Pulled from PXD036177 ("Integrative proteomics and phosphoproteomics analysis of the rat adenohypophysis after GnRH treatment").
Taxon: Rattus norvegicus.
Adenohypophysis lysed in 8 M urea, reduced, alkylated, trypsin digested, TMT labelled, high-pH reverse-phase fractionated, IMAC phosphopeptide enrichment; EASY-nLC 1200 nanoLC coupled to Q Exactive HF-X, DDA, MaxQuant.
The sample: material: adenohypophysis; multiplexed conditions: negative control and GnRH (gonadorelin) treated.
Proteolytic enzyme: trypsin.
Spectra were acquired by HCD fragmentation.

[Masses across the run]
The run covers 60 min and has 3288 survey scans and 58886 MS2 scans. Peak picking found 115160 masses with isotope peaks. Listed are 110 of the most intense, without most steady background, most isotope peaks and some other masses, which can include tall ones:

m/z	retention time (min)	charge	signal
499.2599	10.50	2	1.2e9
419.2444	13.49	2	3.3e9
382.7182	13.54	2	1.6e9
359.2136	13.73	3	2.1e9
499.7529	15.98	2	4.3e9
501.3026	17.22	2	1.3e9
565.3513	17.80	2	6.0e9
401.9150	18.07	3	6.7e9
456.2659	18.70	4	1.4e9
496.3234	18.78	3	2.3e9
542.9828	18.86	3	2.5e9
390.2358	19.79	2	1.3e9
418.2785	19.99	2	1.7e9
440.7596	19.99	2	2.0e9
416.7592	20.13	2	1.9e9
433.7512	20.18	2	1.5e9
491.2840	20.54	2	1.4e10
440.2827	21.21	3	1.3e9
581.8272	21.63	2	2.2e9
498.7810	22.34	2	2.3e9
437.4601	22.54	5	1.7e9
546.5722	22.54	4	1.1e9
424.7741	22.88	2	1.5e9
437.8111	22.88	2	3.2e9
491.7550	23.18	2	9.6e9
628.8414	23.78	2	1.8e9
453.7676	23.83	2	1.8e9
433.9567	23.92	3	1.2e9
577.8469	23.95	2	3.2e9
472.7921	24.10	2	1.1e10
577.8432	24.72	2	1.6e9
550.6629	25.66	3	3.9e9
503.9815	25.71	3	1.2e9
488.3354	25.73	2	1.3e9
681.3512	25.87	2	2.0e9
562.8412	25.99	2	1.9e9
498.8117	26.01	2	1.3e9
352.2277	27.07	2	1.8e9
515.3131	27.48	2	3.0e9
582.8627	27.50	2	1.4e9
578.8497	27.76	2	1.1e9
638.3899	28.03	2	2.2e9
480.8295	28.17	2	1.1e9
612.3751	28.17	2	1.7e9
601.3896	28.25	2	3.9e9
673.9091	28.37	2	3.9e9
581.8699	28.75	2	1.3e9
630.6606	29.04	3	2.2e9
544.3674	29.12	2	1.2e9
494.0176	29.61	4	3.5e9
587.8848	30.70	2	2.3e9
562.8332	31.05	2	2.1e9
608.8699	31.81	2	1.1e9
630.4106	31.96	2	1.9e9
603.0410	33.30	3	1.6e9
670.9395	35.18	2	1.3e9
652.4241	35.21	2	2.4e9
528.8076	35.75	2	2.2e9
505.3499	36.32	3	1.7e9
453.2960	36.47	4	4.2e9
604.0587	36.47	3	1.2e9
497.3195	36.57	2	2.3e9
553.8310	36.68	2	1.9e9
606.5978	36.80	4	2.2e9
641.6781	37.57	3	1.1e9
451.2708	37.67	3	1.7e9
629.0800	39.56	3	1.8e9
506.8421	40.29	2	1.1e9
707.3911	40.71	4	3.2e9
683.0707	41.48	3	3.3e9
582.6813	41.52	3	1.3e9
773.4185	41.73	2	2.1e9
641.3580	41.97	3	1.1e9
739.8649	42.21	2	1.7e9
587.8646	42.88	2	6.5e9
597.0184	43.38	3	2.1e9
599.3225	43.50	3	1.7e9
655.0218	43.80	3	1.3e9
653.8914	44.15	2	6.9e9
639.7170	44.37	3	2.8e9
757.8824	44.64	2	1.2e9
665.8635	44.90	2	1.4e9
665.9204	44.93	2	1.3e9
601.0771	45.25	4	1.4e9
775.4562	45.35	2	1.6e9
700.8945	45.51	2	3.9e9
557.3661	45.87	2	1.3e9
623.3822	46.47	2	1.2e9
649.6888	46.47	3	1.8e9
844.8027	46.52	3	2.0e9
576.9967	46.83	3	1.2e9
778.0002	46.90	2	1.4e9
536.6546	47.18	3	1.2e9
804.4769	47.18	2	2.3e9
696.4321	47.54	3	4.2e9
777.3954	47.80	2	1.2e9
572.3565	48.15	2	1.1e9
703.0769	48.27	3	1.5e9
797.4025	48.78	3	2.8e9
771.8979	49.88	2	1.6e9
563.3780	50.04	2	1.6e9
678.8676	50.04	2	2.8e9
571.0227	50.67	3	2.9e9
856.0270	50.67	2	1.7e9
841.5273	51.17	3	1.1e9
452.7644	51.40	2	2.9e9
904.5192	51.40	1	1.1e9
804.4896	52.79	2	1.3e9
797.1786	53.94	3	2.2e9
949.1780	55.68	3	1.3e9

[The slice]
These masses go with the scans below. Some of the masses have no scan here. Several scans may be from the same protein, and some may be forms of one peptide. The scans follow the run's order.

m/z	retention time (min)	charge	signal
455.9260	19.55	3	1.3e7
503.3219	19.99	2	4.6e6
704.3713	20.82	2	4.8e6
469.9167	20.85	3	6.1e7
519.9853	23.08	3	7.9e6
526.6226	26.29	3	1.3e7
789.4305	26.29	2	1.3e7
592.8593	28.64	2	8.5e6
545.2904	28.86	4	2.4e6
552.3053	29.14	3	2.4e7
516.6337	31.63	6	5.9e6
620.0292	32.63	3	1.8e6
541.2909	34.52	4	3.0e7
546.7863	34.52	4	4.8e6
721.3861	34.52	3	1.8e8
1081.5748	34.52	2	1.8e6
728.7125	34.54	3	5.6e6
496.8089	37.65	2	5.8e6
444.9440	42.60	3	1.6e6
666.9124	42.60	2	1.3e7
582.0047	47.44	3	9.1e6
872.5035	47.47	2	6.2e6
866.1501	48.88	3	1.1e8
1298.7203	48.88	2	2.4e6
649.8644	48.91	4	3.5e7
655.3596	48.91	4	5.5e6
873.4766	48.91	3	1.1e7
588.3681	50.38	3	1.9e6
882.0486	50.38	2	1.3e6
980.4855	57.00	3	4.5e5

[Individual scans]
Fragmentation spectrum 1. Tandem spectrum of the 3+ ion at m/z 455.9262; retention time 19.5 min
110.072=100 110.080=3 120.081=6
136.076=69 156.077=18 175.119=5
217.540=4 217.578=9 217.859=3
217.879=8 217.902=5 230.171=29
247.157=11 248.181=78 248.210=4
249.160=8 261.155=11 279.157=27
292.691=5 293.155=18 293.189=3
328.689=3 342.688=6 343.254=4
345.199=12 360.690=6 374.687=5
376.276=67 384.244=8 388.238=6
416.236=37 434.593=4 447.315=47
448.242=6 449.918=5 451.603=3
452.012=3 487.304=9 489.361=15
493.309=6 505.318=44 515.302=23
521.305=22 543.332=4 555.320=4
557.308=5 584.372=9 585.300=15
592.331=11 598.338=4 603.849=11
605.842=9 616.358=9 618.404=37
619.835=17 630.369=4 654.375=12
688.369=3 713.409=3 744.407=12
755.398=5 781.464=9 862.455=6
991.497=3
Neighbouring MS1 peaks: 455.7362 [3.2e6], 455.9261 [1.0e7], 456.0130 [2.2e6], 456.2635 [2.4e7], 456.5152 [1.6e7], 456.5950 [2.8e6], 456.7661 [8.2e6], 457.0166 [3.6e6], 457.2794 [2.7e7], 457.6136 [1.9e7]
Marked peaks:
mz,ion
376.276,y(1) +K[TMT6plex]
505.318,y(2) +E
618.404,y(3) +L
781.464,y(4) +Y
448.242,b(2) +[TMT6plex]-M[Oxidation]A
585.300,b(3) +H
293.155,b(3)++
374.687,b(4)++ +Y
487.304,y(2)-H2O
384.244,b(2)-CH4SO
521.305,b(3)-CH4SO
557.308,a(3)
434.593,p-CH4SO+++
449.918,p-H2O+++
110.072,H immonium
136.076,Y immonium
230.171,whole tag
Sequence: [TMT6plex]-M[Oxidation]AHYLEK[TMT6plex]
Confidence: 99%

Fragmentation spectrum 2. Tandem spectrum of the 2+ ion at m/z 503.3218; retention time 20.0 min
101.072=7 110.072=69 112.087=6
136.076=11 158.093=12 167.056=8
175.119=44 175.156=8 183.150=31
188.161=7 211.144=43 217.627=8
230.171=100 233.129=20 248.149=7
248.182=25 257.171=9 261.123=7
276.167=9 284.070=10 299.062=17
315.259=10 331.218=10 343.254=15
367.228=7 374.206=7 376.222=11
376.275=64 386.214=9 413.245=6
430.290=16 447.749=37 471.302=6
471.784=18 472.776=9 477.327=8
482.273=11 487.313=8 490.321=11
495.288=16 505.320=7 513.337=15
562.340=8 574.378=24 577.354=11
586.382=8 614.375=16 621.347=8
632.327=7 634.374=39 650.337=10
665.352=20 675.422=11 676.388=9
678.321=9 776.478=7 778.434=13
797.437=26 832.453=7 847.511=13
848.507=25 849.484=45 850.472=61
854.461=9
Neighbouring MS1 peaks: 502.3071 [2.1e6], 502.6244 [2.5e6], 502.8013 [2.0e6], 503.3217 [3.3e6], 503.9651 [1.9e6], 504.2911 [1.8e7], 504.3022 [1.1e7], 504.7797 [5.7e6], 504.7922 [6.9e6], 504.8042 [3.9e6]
Marked peaks: none
Sequence: no confident match

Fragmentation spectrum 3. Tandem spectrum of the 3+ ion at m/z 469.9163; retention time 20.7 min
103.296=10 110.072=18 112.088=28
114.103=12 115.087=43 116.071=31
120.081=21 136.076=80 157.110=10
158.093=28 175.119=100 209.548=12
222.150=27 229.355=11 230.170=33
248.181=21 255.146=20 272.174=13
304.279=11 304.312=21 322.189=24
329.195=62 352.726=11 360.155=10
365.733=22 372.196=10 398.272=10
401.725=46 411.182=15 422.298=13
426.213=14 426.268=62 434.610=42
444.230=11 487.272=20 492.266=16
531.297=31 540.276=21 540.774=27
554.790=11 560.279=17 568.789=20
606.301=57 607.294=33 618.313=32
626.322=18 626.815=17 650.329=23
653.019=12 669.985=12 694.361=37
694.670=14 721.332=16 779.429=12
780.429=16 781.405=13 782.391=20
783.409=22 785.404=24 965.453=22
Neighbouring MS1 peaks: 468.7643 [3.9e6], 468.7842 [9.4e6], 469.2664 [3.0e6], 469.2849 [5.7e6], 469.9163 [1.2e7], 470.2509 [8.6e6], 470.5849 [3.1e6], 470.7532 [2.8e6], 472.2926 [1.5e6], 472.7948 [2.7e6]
Marked peaks:
mz,ion
175.119,y(1) +R
272.174,y(2) +P
329.195,y(3) +G
606.301,y(5) +YN
721.332,y(6) +D
965.453,y(8) +PF
222.150,b(2)++ +[TMT6plex]-GR
401.725,b(5)++ +PFD
540.276,b(7)++ +YN
568.789,b(8)++ +G
157.110,y(1)-H2O
158.093,y(1)-NH3
255.146,y(2)-NH3
426.213,y(4)-NH3
426.268,b(2)-NH3
560.279,b(8)-NH3++
360.155,int PFD
112.088,R-NH3 immonium
120.081,F immonium
136.076,Y immonium
230.170,whole tag
540.774,b(7)++ isotope
Sequence: [TMT6plex]-GRPFDYNGPR
Confidence: 99%

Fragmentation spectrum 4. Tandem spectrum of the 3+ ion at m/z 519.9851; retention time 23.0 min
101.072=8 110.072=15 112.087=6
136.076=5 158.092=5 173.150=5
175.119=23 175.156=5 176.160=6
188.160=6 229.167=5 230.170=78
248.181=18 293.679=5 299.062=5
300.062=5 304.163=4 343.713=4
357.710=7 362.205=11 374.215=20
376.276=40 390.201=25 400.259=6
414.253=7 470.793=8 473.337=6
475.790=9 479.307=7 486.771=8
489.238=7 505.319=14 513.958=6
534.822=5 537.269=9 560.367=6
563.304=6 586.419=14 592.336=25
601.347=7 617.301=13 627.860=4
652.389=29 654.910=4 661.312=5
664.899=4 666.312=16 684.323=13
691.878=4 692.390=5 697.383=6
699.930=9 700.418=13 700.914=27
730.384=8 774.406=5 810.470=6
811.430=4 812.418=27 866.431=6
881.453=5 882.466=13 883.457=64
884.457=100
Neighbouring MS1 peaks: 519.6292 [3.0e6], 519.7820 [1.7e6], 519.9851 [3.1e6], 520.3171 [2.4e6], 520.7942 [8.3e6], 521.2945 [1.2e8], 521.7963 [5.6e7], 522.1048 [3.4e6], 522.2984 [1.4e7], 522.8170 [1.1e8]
Marked peaks:
mz,ion
376.276,y(1) +K[TMT6plex]
586.419,y(3) +PL
479.307,y(6)++ +TNR
601.347,b(3) +[TMT6plex]-IEE
486.771,b(6)++ +TNR
470.793,y(6)-NH3++
534.822,y(7)-H2O++
112.087,R-NH3 immonium
230.170,whole tag
Sequence: [TMT6plex]-IEETNRPLK[TMT6plex]
Confidence: 90%

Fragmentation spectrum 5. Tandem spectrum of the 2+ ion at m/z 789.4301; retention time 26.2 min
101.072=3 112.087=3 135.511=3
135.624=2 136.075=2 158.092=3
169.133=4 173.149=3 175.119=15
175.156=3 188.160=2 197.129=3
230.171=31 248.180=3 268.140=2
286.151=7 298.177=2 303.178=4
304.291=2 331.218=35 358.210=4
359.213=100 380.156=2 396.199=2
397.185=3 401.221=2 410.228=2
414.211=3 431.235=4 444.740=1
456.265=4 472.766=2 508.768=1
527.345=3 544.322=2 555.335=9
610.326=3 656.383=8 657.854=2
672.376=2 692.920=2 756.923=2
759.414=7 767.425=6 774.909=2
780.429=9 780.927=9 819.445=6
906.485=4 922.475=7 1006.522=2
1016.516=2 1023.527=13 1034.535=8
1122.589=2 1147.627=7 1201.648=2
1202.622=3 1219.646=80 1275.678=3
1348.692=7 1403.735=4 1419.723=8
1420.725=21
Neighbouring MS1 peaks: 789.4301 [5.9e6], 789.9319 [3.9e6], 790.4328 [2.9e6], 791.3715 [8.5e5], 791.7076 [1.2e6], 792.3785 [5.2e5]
Marked peaks:
mz,ion
175.119,y(1) +R
303.178,y(2) +Q
431.235,y(3) +Q
544.322,y(4) +L
672.376,y(5) +Q
759.414,y(6) +S
922.475,y(7) +Y
1023.527,y(8) +T
1122.589,y(9) +V
1219.646,y(10) +P
610.326,y(10)++
359.213,b(1) +[TMT6plex]-E
456.265,b(2) +P
555.335,b(3) +V
656.383,b(4) +T
819.445,b(5) +Y
906.485,b(6) +S
1034.535,b(7) +Q
1147.627,b(8) +L
1275.678,b(9) +Q
1403.735,b(10) +Q
158.092,y(1)-NH3
286.151,y(2)-NH3
414.211,y(3)-NH3
1201.648,y(10)-H2O
1202.622,y(10)-NH3
1016.516,b(7)-H2O
331.218,a(1)
527.345,a(3)
780.429,p-H2O++
780.927,p-NH3++
169.133,int PV-CO
197.129,int PV
298.177,int PVT
101.072,Q immonium
112.087,R-NH3 immonium
136.075,Y immonium
230.171,whole tag
Sequence: [TMT6plex]-EPVTYSQLQQR
Confidence: 99%

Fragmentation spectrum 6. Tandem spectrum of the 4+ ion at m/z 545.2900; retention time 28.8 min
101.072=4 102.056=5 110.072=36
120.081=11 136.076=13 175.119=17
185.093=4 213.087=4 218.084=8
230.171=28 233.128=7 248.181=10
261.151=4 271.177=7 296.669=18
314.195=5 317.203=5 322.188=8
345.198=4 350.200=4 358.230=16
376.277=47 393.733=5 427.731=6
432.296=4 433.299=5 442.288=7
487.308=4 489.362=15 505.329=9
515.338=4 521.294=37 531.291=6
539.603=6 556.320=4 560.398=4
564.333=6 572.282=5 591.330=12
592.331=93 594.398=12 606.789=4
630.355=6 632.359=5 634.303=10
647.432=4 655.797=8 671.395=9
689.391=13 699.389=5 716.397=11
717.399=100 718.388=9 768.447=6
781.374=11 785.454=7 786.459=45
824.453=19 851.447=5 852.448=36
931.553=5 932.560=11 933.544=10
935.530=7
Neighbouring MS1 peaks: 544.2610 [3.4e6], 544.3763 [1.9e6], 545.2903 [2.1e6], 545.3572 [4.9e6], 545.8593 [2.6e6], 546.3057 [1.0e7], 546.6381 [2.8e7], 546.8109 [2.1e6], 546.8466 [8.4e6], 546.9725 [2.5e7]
Marked peaks:
mz,ion
376.277,y(1) +K[TMT6plex]
489.362,y(2) +I
560.398,y(3) +A
647.432,y(4) +S
572.282,b(8)++
606.789,b(9)-H2O++
101.072,Q immonium
102.056,E immonium
110.072,H immonium
230.171,whole tag
Sequence: [TMT6plex]-M[Oxidation]HVMDVQGSTEASAIK[TMT6plex]
Confidence: 65%
Runners-up: [TMT6plex]-MHVM[Oxidation]DVQGSTEASAIK[TMT6plex] [25%]
These differ only in where the modification sits.

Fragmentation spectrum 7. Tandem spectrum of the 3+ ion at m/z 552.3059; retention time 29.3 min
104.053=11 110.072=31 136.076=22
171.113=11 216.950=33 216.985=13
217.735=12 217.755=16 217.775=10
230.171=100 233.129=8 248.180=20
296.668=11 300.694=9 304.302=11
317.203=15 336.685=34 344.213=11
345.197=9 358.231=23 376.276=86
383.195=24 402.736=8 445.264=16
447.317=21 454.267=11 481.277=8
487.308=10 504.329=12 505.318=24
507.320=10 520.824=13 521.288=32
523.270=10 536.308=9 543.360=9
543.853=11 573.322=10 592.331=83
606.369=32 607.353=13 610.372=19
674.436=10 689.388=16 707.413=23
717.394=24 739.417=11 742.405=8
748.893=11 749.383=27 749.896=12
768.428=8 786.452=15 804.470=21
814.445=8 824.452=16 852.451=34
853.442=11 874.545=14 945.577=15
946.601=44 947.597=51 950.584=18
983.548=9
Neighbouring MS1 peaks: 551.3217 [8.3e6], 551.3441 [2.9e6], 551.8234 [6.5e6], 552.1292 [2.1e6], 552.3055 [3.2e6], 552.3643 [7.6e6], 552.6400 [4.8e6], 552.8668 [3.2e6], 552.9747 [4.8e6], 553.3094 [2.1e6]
Marked peaks:
mz,ion
376.276,y(1) +K[TMT6plex]
447.317,y(2) +A
610.372,y(3) +Y
739.417,y(4) +E
983.548,y(6) +LM
336.685,b(4)++
523.270,b(7)++ +LME
852.451,y(5)-H2O
853.442,y(5)-NH3
768.428,b(5)-NH3
104.053,M immonium
136.076,Y immonium
230.171,whole tag
Sequence: [TMT6plex]-GRNDLMEYAK[TMT6plex]
Confidence: 98%
Probably co-isolated: [TMT6plex]-QYAPYPTTEK[TMT6plex] (3+), giving y(2) 505.318, b(3) 592.331, y(3) 606.369, b(4) 689.388, y(4) 707.413, y(5) 804.470

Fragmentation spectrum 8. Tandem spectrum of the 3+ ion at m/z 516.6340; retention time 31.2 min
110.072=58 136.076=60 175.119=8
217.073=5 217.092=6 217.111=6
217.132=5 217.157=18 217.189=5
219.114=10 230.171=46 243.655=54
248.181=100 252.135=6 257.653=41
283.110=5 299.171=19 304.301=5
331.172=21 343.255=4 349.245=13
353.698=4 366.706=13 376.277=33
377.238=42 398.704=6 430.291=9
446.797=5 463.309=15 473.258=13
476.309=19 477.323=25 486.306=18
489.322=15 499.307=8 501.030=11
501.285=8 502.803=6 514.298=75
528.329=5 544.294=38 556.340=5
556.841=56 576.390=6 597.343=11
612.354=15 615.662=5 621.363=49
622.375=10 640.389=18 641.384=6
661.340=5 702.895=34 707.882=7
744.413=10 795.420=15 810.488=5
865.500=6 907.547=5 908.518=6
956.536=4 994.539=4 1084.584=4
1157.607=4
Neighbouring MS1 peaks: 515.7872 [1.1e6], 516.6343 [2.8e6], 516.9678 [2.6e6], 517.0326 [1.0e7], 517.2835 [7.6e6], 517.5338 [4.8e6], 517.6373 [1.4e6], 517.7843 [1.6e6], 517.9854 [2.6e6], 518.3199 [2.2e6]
Marked peaks:
mz,ion
376.277,y(1) +K[TMT6plex]
477.323,y(2) +T
640.389,y(3) +Y
377.238,y(4)++ +L
810.488,y(5) +G
907.547,y(6) +P
502.803,y(7)++ +P
473.258,b(2) +[TMT6plex]-N[Deamidated]Q
544.294,b(3) +A
795.420,b(6) +PPG
622.375,y(3)-H2O
252.135,int PPG
136.076,Y immonium
230.171,whole tag
Sequence: [TMT6plex]-N[Deamidated]QAPPGLYTK[TMT6plex]
Confidence: 75%
Runners-up: [TMT6plex]-NQ[Deamidated]APPGLYTK[TMT6plex] [25%]
These differ only in where the modification sits.

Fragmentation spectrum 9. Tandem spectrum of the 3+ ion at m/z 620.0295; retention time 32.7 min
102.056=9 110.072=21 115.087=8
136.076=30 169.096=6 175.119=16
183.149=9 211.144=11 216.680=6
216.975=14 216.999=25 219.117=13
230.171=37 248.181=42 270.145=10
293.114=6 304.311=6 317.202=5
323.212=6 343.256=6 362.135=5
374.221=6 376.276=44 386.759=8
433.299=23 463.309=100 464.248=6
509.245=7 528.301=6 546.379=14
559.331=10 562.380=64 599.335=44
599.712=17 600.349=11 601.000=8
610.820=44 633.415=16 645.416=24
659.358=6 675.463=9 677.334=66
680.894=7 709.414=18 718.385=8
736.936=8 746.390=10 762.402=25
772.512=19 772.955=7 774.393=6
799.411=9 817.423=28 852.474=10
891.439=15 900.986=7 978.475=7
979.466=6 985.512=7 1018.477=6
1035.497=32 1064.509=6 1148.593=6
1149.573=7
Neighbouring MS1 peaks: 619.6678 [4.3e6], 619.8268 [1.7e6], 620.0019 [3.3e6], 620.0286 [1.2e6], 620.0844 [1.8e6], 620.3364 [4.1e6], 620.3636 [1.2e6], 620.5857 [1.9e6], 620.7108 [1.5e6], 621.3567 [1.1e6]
Marked peaks:
mz,ion
376.276,y(1) +K[TMT6plex]
463.309,y(2) +S
562.380,y(3) +V
675.463,y(4) +L
772.512,y(5) +P
386.759,y(5)++
659.358,b(4)
746.390,b(5) +S
817.423,b(6) +A
985.512,b(8) +PA
799.411,b(6)-H2O
270.145,int PAT
102.056,E immonium
230.171,whole tag
Sequence: [TMT6plex]-EQTASAPATPLVSK[TMT6plex]
Confidence: 99%

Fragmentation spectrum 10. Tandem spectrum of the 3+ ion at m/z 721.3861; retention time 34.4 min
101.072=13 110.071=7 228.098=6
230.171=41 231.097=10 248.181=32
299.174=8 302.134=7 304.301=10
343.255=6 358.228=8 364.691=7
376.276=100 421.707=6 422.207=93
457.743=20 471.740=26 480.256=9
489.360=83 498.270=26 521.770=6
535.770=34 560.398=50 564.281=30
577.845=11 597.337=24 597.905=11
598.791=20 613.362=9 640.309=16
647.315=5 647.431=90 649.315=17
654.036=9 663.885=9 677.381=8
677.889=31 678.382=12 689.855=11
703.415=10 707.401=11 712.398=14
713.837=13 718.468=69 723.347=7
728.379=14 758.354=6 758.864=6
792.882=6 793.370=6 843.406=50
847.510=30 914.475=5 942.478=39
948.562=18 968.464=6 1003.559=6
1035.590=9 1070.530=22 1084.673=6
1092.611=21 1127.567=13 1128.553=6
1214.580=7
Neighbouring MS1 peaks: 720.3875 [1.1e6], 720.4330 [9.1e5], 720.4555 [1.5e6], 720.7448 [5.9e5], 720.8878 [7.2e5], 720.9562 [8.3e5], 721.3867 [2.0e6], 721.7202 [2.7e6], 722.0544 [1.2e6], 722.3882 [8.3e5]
Marked peaks:
mz,ion
376.276,y(1) +K[TMT6plex]
489.360,y(2) +I
560.398,y(3) +A
647.431,y(4) +S
718.468,y(5) +A
847.510,y(6) +E
948.562,y(7) +T
1035.590,y(8) +S
1092.611,y(9) +G
498.270,b(2) +[TMT6plex]-MH
597.337,b(3) +V
299.174,b(3)++
728.379,b(4) +M
364.691,b(4)++
843.406,b(5) +D
422.207,b(5)++
942.478,b(6) +V
471.740,b(6)++
1070.530,b(7) +Q
535.770,b(7)++
564.281,b(8)++ +G
1214.580,b(9) +S
758.354,b(12)++ +TEA
480.256,b(2)-H2O
598.791,b(9)-H2O++
649.315,b(10)-H2O++
713.837,b(11)-H2O++
793.370,b(13)-NH3++
914.475,a(6)
231.097,int TE
302.134,int TEA
101.072,Q immonium
110.071,H immonium
230.171,whole tag
Sequence: [TMT6plex]-MHVMDVQGSTEASAIK[TMT6plex]
Confidence: 99%

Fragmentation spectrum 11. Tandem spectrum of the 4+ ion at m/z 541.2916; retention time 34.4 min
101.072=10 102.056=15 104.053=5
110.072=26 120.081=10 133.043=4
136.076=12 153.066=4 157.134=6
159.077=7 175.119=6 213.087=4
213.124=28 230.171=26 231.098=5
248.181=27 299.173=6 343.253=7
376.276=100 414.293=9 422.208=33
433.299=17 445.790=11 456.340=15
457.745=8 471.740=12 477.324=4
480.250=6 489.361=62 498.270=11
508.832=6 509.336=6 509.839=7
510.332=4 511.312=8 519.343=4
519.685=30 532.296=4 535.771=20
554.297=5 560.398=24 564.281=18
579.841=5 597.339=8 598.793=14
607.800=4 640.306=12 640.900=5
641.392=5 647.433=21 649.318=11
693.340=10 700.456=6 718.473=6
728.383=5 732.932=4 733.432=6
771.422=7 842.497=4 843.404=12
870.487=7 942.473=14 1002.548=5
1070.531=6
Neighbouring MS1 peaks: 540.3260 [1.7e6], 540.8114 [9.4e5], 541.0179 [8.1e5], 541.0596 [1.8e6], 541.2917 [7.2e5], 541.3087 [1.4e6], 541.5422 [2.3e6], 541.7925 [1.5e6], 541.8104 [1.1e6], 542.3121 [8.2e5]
The same neutral mass as scan 10, at another charge and at about the same time. Shared peaks include scan 10's b(7), b(7)++, b(8)++, y(1), y(2), y(3), y(4) and y(5).
Marked peaks:
mz,ion
376.276,y(1) +K[TMT6plex]
489.361,y(2) +I
560.398,y(3) +A
647.433,y(4) +S
718.473,y(5) +A
498.270,b(2) +[TMT6plex]-MH
597.339,b(3) +V
299.173,b(3)++
728.383,b(4) +M
843.404,b(5) +D
422.208,b(5)++
942.473,b(6) +V
471.740,b(6)++
1070.531,b(7) +Q
535.771,b(7)++
564.281,b(8)++ +G
607.800,b(9)++ +S
700.456,y(5)-H2O
598.793,b(9)-H2O++
649.318,b(10)-H2O++
159.077,int AS
213.087,int TE-H2O
231.098,int TE
101.072,Q immonium
102.056,E immonium
104.053,M immonium
110.072,H immonium
230.171,whole tag
Sequence: [TMT6plex]-MHVMDVQGSTEASAIK[TMT6plex]
Confidence: 99%

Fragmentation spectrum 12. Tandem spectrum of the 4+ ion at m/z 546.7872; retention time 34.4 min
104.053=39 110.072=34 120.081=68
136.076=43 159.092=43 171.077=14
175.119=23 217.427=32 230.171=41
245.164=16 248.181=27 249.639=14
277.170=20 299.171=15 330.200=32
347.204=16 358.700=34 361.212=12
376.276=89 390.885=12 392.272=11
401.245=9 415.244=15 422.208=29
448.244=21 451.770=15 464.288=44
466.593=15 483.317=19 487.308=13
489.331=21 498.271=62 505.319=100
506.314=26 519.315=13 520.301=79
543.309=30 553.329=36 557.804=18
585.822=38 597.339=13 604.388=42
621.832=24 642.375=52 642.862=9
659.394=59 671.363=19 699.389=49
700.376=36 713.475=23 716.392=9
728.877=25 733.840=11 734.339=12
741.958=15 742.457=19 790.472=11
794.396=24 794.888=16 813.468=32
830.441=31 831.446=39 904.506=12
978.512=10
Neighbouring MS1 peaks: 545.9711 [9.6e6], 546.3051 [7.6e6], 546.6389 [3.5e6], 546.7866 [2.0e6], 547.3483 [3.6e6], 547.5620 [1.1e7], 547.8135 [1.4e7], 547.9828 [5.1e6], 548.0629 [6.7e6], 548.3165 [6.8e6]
Against scan 11, this peptide measures about 21.98 Da heavier. Shared peaks include scan 11's b(2), b(3), b(3)++, b(5)++ and y(1).
Marked peaks:
mz,ion
376.276,y(1) +K[TMT6plex]
557.804,y(9)++
621.832,y(10)++ +Q
671.363,y(11)++ +V
728.877,y(12)++ +D
794.396,y(13)++ +M
361.212,b(1) +[TMT6plex]-M
498.271,b(2) +H
249.639,b(2)++
597.339,b(3) +V
299.171,b(3)++
422.208,b(5)++ +MD
733.840,b(11)++
104.053,M immonium
110.072,H immonium
230.171,whole tag
734.339,b(11)++ isotope
Sequence: [TMT6plex]-MHVMDVQGSTEASAIK[TMT6plex], carrying a sodium ion in place of a proton (+21.982 Da) at an undetermined site
Confidence: 90%

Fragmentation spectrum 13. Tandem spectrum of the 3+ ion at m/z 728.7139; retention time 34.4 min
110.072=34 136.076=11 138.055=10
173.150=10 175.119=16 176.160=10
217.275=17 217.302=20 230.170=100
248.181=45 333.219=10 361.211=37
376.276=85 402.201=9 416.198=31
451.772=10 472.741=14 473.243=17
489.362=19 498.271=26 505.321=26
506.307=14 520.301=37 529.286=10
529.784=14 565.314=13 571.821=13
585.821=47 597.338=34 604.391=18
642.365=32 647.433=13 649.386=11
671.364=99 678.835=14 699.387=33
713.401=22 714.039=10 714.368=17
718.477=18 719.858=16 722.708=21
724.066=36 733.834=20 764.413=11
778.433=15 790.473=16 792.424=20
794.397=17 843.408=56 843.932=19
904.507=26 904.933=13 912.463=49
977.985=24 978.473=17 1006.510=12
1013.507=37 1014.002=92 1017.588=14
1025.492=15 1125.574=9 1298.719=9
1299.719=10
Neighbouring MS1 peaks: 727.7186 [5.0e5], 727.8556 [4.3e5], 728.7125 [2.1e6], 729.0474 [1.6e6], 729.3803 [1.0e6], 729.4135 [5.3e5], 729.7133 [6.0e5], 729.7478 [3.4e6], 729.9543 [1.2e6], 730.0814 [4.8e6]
Same neutral mass as scan 12, at another charge and at about the same time. Recurring here: scan 12's b(1), b(2), b(3), b(11)++, y(1), y(11)++ and y(13)++.
Marked peaks:
mz,ion
376.276,y(1) +K[TMT6plex]
489.362,y(2) +I
647.433,y(4) +SA
529.286,y(8)++
671.364,y(11)++ +VQG
794.397,y(13)++ +MD
843.932,y(14)++ +V
912.463,y(15)++ +H
361.211,b(1) +[TMT6plex]-M
498.271,b(2) +H
597.338,b(3) +V
843.408,b(5) +MD
733.834,b(11)++
904.933,b(15)++
333.219,a(1)
722.708,p-H2O+++
110.072,H immonium
230.170,whole tag
Sequence: [TMT6plex]-MHVMDVQGSTEASAIK[TMT6plex] plus a sodium ion in place of a proton (+21.982 Da), site not determined
Confidence: 90%

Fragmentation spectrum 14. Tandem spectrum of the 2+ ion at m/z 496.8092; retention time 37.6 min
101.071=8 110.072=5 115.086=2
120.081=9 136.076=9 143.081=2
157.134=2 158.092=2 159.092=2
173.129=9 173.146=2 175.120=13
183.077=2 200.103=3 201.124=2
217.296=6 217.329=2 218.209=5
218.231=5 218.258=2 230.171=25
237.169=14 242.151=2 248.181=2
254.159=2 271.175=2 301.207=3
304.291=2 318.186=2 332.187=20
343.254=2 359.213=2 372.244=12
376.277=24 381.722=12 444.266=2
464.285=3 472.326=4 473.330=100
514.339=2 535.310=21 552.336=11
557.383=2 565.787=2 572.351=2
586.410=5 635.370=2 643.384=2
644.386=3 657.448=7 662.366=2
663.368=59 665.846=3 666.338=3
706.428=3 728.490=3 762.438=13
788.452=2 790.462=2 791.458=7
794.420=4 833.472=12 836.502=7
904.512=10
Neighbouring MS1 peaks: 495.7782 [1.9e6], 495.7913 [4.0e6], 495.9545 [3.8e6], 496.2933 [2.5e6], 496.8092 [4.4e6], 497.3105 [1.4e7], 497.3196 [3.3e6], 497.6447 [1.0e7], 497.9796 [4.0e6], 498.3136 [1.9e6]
Marked peaks: none
Sequence: unassigned
A peptide near this m/z would explain some peaks: [TMT6plex]-AAYQVAALPK[TMT6plex] (3+), giving b(2) 372.244, y(1) 376.277, y(2) 473.330, b(3) 535.310, y(3) 586.410, y(4) 657.448, b(4) 663.368, y(5) 728.490, b(5) 762.438, b(6) 833.472, b(7) 904.512

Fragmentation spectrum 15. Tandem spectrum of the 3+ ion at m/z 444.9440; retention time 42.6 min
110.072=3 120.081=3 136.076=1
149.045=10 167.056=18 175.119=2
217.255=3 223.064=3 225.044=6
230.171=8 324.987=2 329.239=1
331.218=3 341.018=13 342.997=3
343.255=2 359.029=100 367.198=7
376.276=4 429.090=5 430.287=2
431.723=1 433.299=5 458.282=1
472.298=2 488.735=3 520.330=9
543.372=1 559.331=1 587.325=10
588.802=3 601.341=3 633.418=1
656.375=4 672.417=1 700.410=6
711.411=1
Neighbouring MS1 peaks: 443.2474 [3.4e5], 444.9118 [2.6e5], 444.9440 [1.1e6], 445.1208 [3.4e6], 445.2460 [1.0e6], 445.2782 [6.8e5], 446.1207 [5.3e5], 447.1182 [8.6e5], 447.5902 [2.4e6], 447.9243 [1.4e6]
Marked peaks:
mz,ion
376.276,y(1) +K[TMT6plex]
433.299,y(2) +G
520.330,y(3) +S
633.418,y(4) +L
329.239,b(1) +[TMT6plex]-V
458.282,b(2) +E
587.325,b(3) +E
700.410,b(4) +I
430.287,a(2)
559.331,a(3)
672.417,a(4)
230.171,whole tag
Sequence: [TMT6plex]-VEEILSGK[TMT6plex]
Confidence: 99%

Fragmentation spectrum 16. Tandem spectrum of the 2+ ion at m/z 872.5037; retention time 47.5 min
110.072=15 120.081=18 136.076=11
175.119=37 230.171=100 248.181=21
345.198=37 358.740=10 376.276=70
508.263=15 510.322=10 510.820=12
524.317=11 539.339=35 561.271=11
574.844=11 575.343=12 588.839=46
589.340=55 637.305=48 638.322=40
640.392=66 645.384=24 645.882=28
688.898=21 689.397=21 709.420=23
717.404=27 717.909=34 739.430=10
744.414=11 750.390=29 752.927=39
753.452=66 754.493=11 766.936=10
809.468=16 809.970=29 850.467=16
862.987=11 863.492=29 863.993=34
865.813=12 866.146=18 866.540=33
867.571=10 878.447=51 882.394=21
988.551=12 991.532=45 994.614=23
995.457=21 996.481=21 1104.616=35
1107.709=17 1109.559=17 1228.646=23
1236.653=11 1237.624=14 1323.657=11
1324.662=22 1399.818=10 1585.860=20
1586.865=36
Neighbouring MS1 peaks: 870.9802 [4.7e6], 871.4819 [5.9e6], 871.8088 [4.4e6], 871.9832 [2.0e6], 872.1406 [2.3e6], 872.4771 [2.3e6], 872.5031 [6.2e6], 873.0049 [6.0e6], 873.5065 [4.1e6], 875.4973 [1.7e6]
Marked peaks:
mz,ion
376.276,y(1) +K[TMT6plex]
539.339,y(2) +Y
640.392,y(3) +T
994.614,y(6) +QLI
1107.709,y(7) +L
1399.818,y(9) +YE
345.198,b(1) +[TMT6plex]-D
508.263,b(2) +Y
637.305,b(3) +E
750.390,b(4) +L
878.447,b(5) +Q
991.532,b(6) +L
1104.616,b(7) +I
863.492,p-H2O++
863.993,p-NH3++
136.076,Y immonium
230.171,whole tag
Sequence: [TMT6plex]-DYELQLITYK[TMT6plex]
Confidence: 99%

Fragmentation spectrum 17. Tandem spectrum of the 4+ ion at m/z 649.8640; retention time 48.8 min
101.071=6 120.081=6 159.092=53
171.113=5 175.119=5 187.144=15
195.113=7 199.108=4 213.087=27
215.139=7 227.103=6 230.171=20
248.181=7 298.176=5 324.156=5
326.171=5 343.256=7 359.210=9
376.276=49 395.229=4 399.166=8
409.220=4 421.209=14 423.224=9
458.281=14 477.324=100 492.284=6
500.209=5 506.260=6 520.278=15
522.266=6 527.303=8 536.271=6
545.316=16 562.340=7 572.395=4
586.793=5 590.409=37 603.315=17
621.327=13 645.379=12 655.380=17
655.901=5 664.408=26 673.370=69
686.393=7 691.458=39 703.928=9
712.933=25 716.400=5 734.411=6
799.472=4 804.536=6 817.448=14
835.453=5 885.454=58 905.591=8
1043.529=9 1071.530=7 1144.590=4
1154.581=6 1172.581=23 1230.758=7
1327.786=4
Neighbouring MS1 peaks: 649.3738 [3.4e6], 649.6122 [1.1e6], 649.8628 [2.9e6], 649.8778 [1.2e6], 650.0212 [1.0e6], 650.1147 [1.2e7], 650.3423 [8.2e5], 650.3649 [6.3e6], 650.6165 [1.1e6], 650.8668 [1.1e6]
Marked peaks:
mz,ion
376.276,y(1) +K[TMT6plex]
477.324,y(2) +T
590.409,y(3) +L
691.458,y(4) +T
804.536,y(5) +L
905.591,y(6) +T
1230.758,y(9) +PEV
1327.786,y(10) +P
664.408,y(10)++
712.933,y(11)++ +P
359.210,b(1) +[TMT6plex]-E
458.281,b(2) +V
545.316,b(3) +S
673.370,b(4) +Q
885.454,b(6) +PD
1071.530,b(7) +W
1172.581,b(8) +T
572.395,y(3)-H2O
655.901,y(10)-NH3++
703.928,y(11)-H2O++
527.303,b(3)-H2O
1154.581,b(8)-H2O
645.379,a(4)
1144.590,a(8)
171.113,int TP-CO
187.144,int TL-CO
195.113,int PP
199.108,int TP
213.087,int PD
215.139,int TL
227.103,int PE
324.156,int PPE
326.171,int PEV
399.166,int PDW
421.209,int PPPE
423.224,int PPEV
520.278,int PPPEV
621.327,int PPPEVT
101.071,Q immonium
159.092,W immonium
230.171,whole tag
Sequence: [TMT6plex]-EVSQPDWTPPPEVTLTLTK[TMT6plex]
Confidence: 99%

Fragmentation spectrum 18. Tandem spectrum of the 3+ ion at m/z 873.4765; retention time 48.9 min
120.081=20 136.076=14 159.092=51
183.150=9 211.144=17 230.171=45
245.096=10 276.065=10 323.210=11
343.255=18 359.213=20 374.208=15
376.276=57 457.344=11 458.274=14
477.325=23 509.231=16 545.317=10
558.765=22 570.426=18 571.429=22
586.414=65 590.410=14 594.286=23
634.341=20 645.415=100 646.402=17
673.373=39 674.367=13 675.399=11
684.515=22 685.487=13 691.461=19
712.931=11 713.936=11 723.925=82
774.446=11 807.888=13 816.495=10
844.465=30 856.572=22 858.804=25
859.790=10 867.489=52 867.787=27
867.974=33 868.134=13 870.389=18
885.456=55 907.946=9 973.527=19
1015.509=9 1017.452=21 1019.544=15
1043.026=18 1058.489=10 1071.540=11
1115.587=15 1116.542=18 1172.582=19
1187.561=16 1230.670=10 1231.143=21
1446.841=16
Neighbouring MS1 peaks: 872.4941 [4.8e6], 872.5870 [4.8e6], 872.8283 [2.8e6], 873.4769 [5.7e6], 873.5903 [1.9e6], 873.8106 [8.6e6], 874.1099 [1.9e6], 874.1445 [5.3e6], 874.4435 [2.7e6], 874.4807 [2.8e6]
Against scan 17, the neutral mass is about 21.98 Da heavier. Shared peaks include that scan's b(4), b(6), b(7), b(8), y(1), y(2), y(3) and y(4). Shifted by that mass, divided by the ion's charge: that scan's y(10)++ to 675.399, y(11)++ to 723.925.
Marked peaks:
mz,ion
376.276,y(1) +K[TMT6plex]
477.325,y(2) +T
590.410,y(3) +L
691.461,y(4) +T
675.399,y(10)++
1446.841,y(11) +P
723.925,y(11)++
774.446,y(12)++ +T
867.489,y(13)++ +W
973.527,y(15)++ +PD
359.213,b(1) +[TMT6plex]-E
545.317,b(3) +VS
673.373,b(4) +Q
885.456,b(6) +PD
1071.540,b(7) +W
1172.582,b(8) +T
159.092,W immonium
230.171,whole tag
Sequence: [TMT6plex]-EVSQPDWTPPPEVTLTLTK[TMT6plex] with a sodium ion in place of a proton (+21.982 Da) (unlocalised)
Confidence: 90%

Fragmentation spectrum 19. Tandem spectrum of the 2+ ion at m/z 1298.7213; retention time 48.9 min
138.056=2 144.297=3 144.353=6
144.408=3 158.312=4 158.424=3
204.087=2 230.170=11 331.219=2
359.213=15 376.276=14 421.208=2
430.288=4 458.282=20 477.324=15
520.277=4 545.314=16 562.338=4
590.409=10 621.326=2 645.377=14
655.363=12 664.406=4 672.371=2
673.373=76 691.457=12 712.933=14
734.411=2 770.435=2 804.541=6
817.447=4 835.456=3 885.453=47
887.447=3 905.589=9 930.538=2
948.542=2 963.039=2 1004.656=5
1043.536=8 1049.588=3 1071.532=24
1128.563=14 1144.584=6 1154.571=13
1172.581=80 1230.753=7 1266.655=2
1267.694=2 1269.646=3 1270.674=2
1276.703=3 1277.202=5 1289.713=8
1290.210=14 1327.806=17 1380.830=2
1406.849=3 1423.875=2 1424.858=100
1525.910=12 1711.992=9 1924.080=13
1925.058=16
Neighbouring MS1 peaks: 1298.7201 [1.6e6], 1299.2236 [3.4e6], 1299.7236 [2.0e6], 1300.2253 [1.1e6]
The same neutral mass as scan 17, in a different charge state and at about the same time. The peaks in common include scan 17's y(3), y(4), y(5), y(6), y(9), y(10), y(10)++ and y(11)++.
Marked peaks:
mz,ion
376.276,y(1) +K[TMT6plex]
477.324,y(2) +T
590.409,y(3) +L
691.457,y(4) +T
804.541,y(5) +L
905.589,y(6) +T
1004.656,y(7) +V
1230.753,y(9) +PE
1327.806,y(10) +P
664.406,y(10)++
1424.858,y(11) +P
712.933,y(11)++
1525.910,y(12) +T
1711.992,y(13) +W
1924.080,y(15) +PD
359.213,b(1) +[TMT6plex]-E
458.282,b(2) +V
545.314,b(3) +S
673.373,b(4) +Q
885.453,b(6) +PD
1071.532,b(7) +W
1172.581,b(8) +T
1406.849,y(11)-H2O
655.363,b(4)-H2O
1154.571,b(8)-H2O
331.219,a(1)
430.288,a(2)
645.377,a(4)
1043.536,a(7)
1144.584,a(8)
1289.713,p-H2O++
1290.210,p-NH3++
421.208,int PPPE
520.277,int PPPEV
621.326,int PPPEVT
230.170,whole tag
Sequence: [TMT6plex]-EVSQPDWTPPPEVTLTLTK[TMT6plex]
Confidence: 99%

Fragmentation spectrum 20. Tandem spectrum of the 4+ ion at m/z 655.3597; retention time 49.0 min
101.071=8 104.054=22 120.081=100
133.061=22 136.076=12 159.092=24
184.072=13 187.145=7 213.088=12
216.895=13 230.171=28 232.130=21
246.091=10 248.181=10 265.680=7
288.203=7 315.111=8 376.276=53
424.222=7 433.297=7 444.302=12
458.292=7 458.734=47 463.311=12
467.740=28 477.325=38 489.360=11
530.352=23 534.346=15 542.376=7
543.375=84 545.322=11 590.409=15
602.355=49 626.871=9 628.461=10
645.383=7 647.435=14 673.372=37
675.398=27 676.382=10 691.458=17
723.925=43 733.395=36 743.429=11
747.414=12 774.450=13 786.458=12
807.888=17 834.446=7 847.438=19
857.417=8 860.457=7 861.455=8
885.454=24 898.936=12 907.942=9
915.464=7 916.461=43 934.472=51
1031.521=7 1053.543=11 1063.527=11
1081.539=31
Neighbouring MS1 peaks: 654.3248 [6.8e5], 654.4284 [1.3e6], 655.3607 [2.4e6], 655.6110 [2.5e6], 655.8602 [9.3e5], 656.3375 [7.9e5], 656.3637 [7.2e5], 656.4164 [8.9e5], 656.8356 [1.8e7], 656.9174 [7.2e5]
The same neutral mass as scan 18, in a different charge state and at about the same time. Shared peaks include that scan's b(6), y(1), y(2), y(3), y(4), y(10)++, y(11)++ and y(12)++.
Marked peaks:
mz,ion
376.276,y(1) +K[TMT6plex]
477.325,y(2) +T
590.409,y(3) +L
691.458,y(4) +T
626.871,y(9)++
675.398,y(10)++ +P
723.925,y(11)++ +P
774.450,y(12)++ +T
673.372,b(4)
885.454,b(6) +PD
645.383,a(4)
101.071,Q immonium
159.092,W immonium
230.171,whole tag
Sequence: [TMT6plex]-EVSQPDWTPPPEVTLTLTK[TMT6plex] + a sodium ion in place of a proton (+21.982 Da) (site open)
Confidence: 90%

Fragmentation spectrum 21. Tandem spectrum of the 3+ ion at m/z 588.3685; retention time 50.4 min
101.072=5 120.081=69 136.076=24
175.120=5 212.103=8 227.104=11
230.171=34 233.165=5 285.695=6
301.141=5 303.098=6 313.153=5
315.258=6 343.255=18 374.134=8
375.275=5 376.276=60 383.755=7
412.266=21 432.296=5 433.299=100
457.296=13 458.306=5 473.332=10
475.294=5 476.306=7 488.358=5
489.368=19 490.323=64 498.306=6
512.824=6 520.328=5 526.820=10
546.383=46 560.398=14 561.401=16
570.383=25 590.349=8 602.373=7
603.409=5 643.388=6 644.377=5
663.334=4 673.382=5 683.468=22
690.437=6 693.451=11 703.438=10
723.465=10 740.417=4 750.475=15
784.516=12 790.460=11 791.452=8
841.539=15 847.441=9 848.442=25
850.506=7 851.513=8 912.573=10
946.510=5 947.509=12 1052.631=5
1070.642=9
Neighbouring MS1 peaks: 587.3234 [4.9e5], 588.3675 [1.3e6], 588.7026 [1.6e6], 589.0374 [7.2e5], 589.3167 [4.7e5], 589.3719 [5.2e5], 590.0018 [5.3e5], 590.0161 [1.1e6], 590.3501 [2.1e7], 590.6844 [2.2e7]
Marked peaks:
mz,ion
376.276,y(1) +K[TMT6plex]
433.299,y(2) +G
546.383,y(3) +L
693.451,y(4) +F
750.475,y(5) +G
457.296,b(2) +[TMT6plex]-NI
570.383,b(3) +L
683.468,b(4) +L
784.516,b(5) +T
841.539,b(6) +G
912.573,b(7) +A
1070.642,b(9) +TG
1052.631,b(9)-H2O
120.081,F immonium
230.171,whole tag
Sequence: [TMT6plex]-NILLTGATGFLGK[TMT6plex]
Confidence: 98%

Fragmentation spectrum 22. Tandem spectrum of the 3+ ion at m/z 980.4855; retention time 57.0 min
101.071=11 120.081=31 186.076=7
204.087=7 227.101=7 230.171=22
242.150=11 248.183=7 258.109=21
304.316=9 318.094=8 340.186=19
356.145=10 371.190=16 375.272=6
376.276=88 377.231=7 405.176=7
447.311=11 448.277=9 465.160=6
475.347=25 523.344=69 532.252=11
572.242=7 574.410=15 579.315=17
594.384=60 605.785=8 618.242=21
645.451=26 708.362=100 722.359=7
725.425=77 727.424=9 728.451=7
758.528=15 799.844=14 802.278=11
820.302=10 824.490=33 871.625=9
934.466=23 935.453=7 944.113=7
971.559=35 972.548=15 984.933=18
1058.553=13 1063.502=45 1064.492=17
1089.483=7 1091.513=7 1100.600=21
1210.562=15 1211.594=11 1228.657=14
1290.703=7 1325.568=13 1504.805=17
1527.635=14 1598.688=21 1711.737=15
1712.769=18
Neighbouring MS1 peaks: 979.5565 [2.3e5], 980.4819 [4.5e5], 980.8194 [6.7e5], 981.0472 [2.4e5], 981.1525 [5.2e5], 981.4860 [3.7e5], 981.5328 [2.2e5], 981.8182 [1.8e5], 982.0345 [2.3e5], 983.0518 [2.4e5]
Marked peaks:
mz,ion
376.276,y(1) +K[TMT6plex]
523.344,y(2) +F
594.384,y(3) +A
725.425,y(4) +M
824.490,y(5) +V
971.559,y(6) +F
1100.600,y(7) +E
1228.657,y(8) +Q
377.231,b(1) +[TMT6plex]-F
448.277,b(2) +A
579.315,b(3) +M
708.362,b(4) +E
934.466,b(6) +PE
1063.502,b(7) +E
1210.562,b(8) +F
1325.568,b(9) +D
1527.635,b(11) +SD
1598.688,b(12) +A
227.101,int EP
242.150,int LQ
258.109,int QE
318.094,int DSD
356.145,int EPE
371.190,int LQE
405.176,int QEF
465.160,int FDSD
618.242,int PEEFD
101.071,Q immonium
120.081,F immonium
230.171,whole tag
Sequence: [TMT6plex]-FAMEPEEFDSDALQEFVMAFK[TMT6plex]
Confidence: 99%

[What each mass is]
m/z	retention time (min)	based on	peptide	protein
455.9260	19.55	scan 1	[TMT6plex]-M[Oxidation]AHYLEK[TMT6plex]	Crat
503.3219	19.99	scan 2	unlabelled	-
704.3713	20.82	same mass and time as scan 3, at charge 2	[TMT6plex]-GRPFDYNGPR	Pdia4
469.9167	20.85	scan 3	[TMT6plex]-GRPFDYNGPR	Pdia4
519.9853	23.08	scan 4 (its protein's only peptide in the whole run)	[TMT6plex]-IEETNRPLK[TMT6plex]	Tnik (rests on one peptide)
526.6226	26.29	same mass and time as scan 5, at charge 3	[TMT6plex]-EPVTYSQLQQR	Plec
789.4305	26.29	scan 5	[TMT6plex]-EPVTYSQLQQR	Plec
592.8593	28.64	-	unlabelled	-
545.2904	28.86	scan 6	[TMT6plex]-M[Oxidation]HVMDVQGSTEASAIK[TMT6plex] (site uncertain)	Pdia4
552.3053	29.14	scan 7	[TMT6plex]-GRNDLMEYAK[TMT6plex]	Ass1
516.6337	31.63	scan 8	[TMT6plex]-N[Deamidated]QAPPGLYTK[TMT6plex] (site uncertain)	Ass1
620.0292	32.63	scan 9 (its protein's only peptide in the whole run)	[TMT6plex]-EQTASAPATPLVSK[TMT6plex]	Cobll1 (rests on one peptide)
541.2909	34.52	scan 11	[TMT6plex]-MHVMDVQGSTEASAIK[TMT6plex]	Pdia4
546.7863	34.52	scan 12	[TMT6plex]-MHVMDVQGSTEASAIK[TMT6plex] with a sodium ion in place of a proton (+21.982 Da) (unlocalised)	Pdia4
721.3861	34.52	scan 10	[TMT6plex]-MHVMDVQGSTEASAIK[TMT6plex]	Pdia4
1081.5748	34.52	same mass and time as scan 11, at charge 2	[TMT6plex]-MHVMDVQGSTEASAIK[TMT6plex]	Pdia4
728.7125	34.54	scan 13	[TMT6plex]-MHVMDVQGSTEASAIK[TMT6plex] with a sodium ion in place of a proton (+21.982 Da); the site is not settled	Pdia4
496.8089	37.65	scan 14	unlabelled	-
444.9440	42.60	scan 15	[TMT6plex]-VEEILSGK[TMT6plex]	Far1
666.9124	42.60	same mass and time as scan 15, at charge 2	[TMT6plex]-VEEILSGK[TMT6plex]	Far1
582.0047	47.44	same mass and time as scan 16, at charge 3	[TMT6plex]-DYELQLITYK[TMT6plex]	Plec
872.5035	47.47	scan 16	[TMT6plex]-DYELQLITYK[TMT6plex]	Plec
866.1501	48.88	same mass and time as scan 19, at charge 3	[TMT6plex]-EVSQPDWTPPPEVTLTLTK[TMT6plex]	Pdia4
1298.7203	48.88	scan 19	[TMT6plex]-EVSQPDWTPPPEVTLTLTK[TMT6plex]	Pdia4
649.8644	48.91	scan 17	[TMT6plex]-EVSQPDWTPPPEVTLTLTK[TMT6plex]	Pdia4
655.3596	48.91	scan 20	[TMT6plex]-EVSQPDWTPPPEVTLTLTK[TMT6plex] plus a sodium ion in place of a proton (+21.982 Da), site not determined	Pdia4
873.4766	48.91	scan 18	[TMT6plex]-EVSQPDWTPPPEVTLTLTK[TMT6plex], carrying a sodium ion in place of a proton (+21.982 Da) at an undetermined site	Pdia4
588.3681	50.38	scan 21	[TMT6plex]-NILLTGATGFLGK[TMT6plex]	Far1
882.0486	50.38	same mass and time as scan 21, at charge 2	[TMT6plex]-NILLTGATGFLGK[TMT6plex]	Far1
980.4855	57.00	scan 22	[TMT6plex]-FAMEPEEFDSDALQEFVMAFK[TMT6plex]	Pdia4

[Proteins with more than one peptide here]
- Scans 3, 6, 10, 11, 12, 13, 17, 18, 19, 20 and 22: 4 peptides of Protein disulfide-isomerase A4 (Pdia4, P38659). These scans cover residues 164-182, 259-268, 369-384 and 484-504 of its 643 residues.
- Scans 5 and 16: 2 peptides of Plectin (Plec, P30427). These scans cover residues 1421-1430 and 3328-3338 of its 4687 residues.
- Scans 7 and 8: 2 peptides of Argininosuccinate synthase (Ass1, P09034). These scans cover residues 156-165 and 200-209 of its 412 residues.
- Scans 15 and 21: 2 peptides of Fatty acyl-CoA reductase 1 (Far1, Q66H50). These scans cover residues 12-24 and 56-63 of its 515 residues.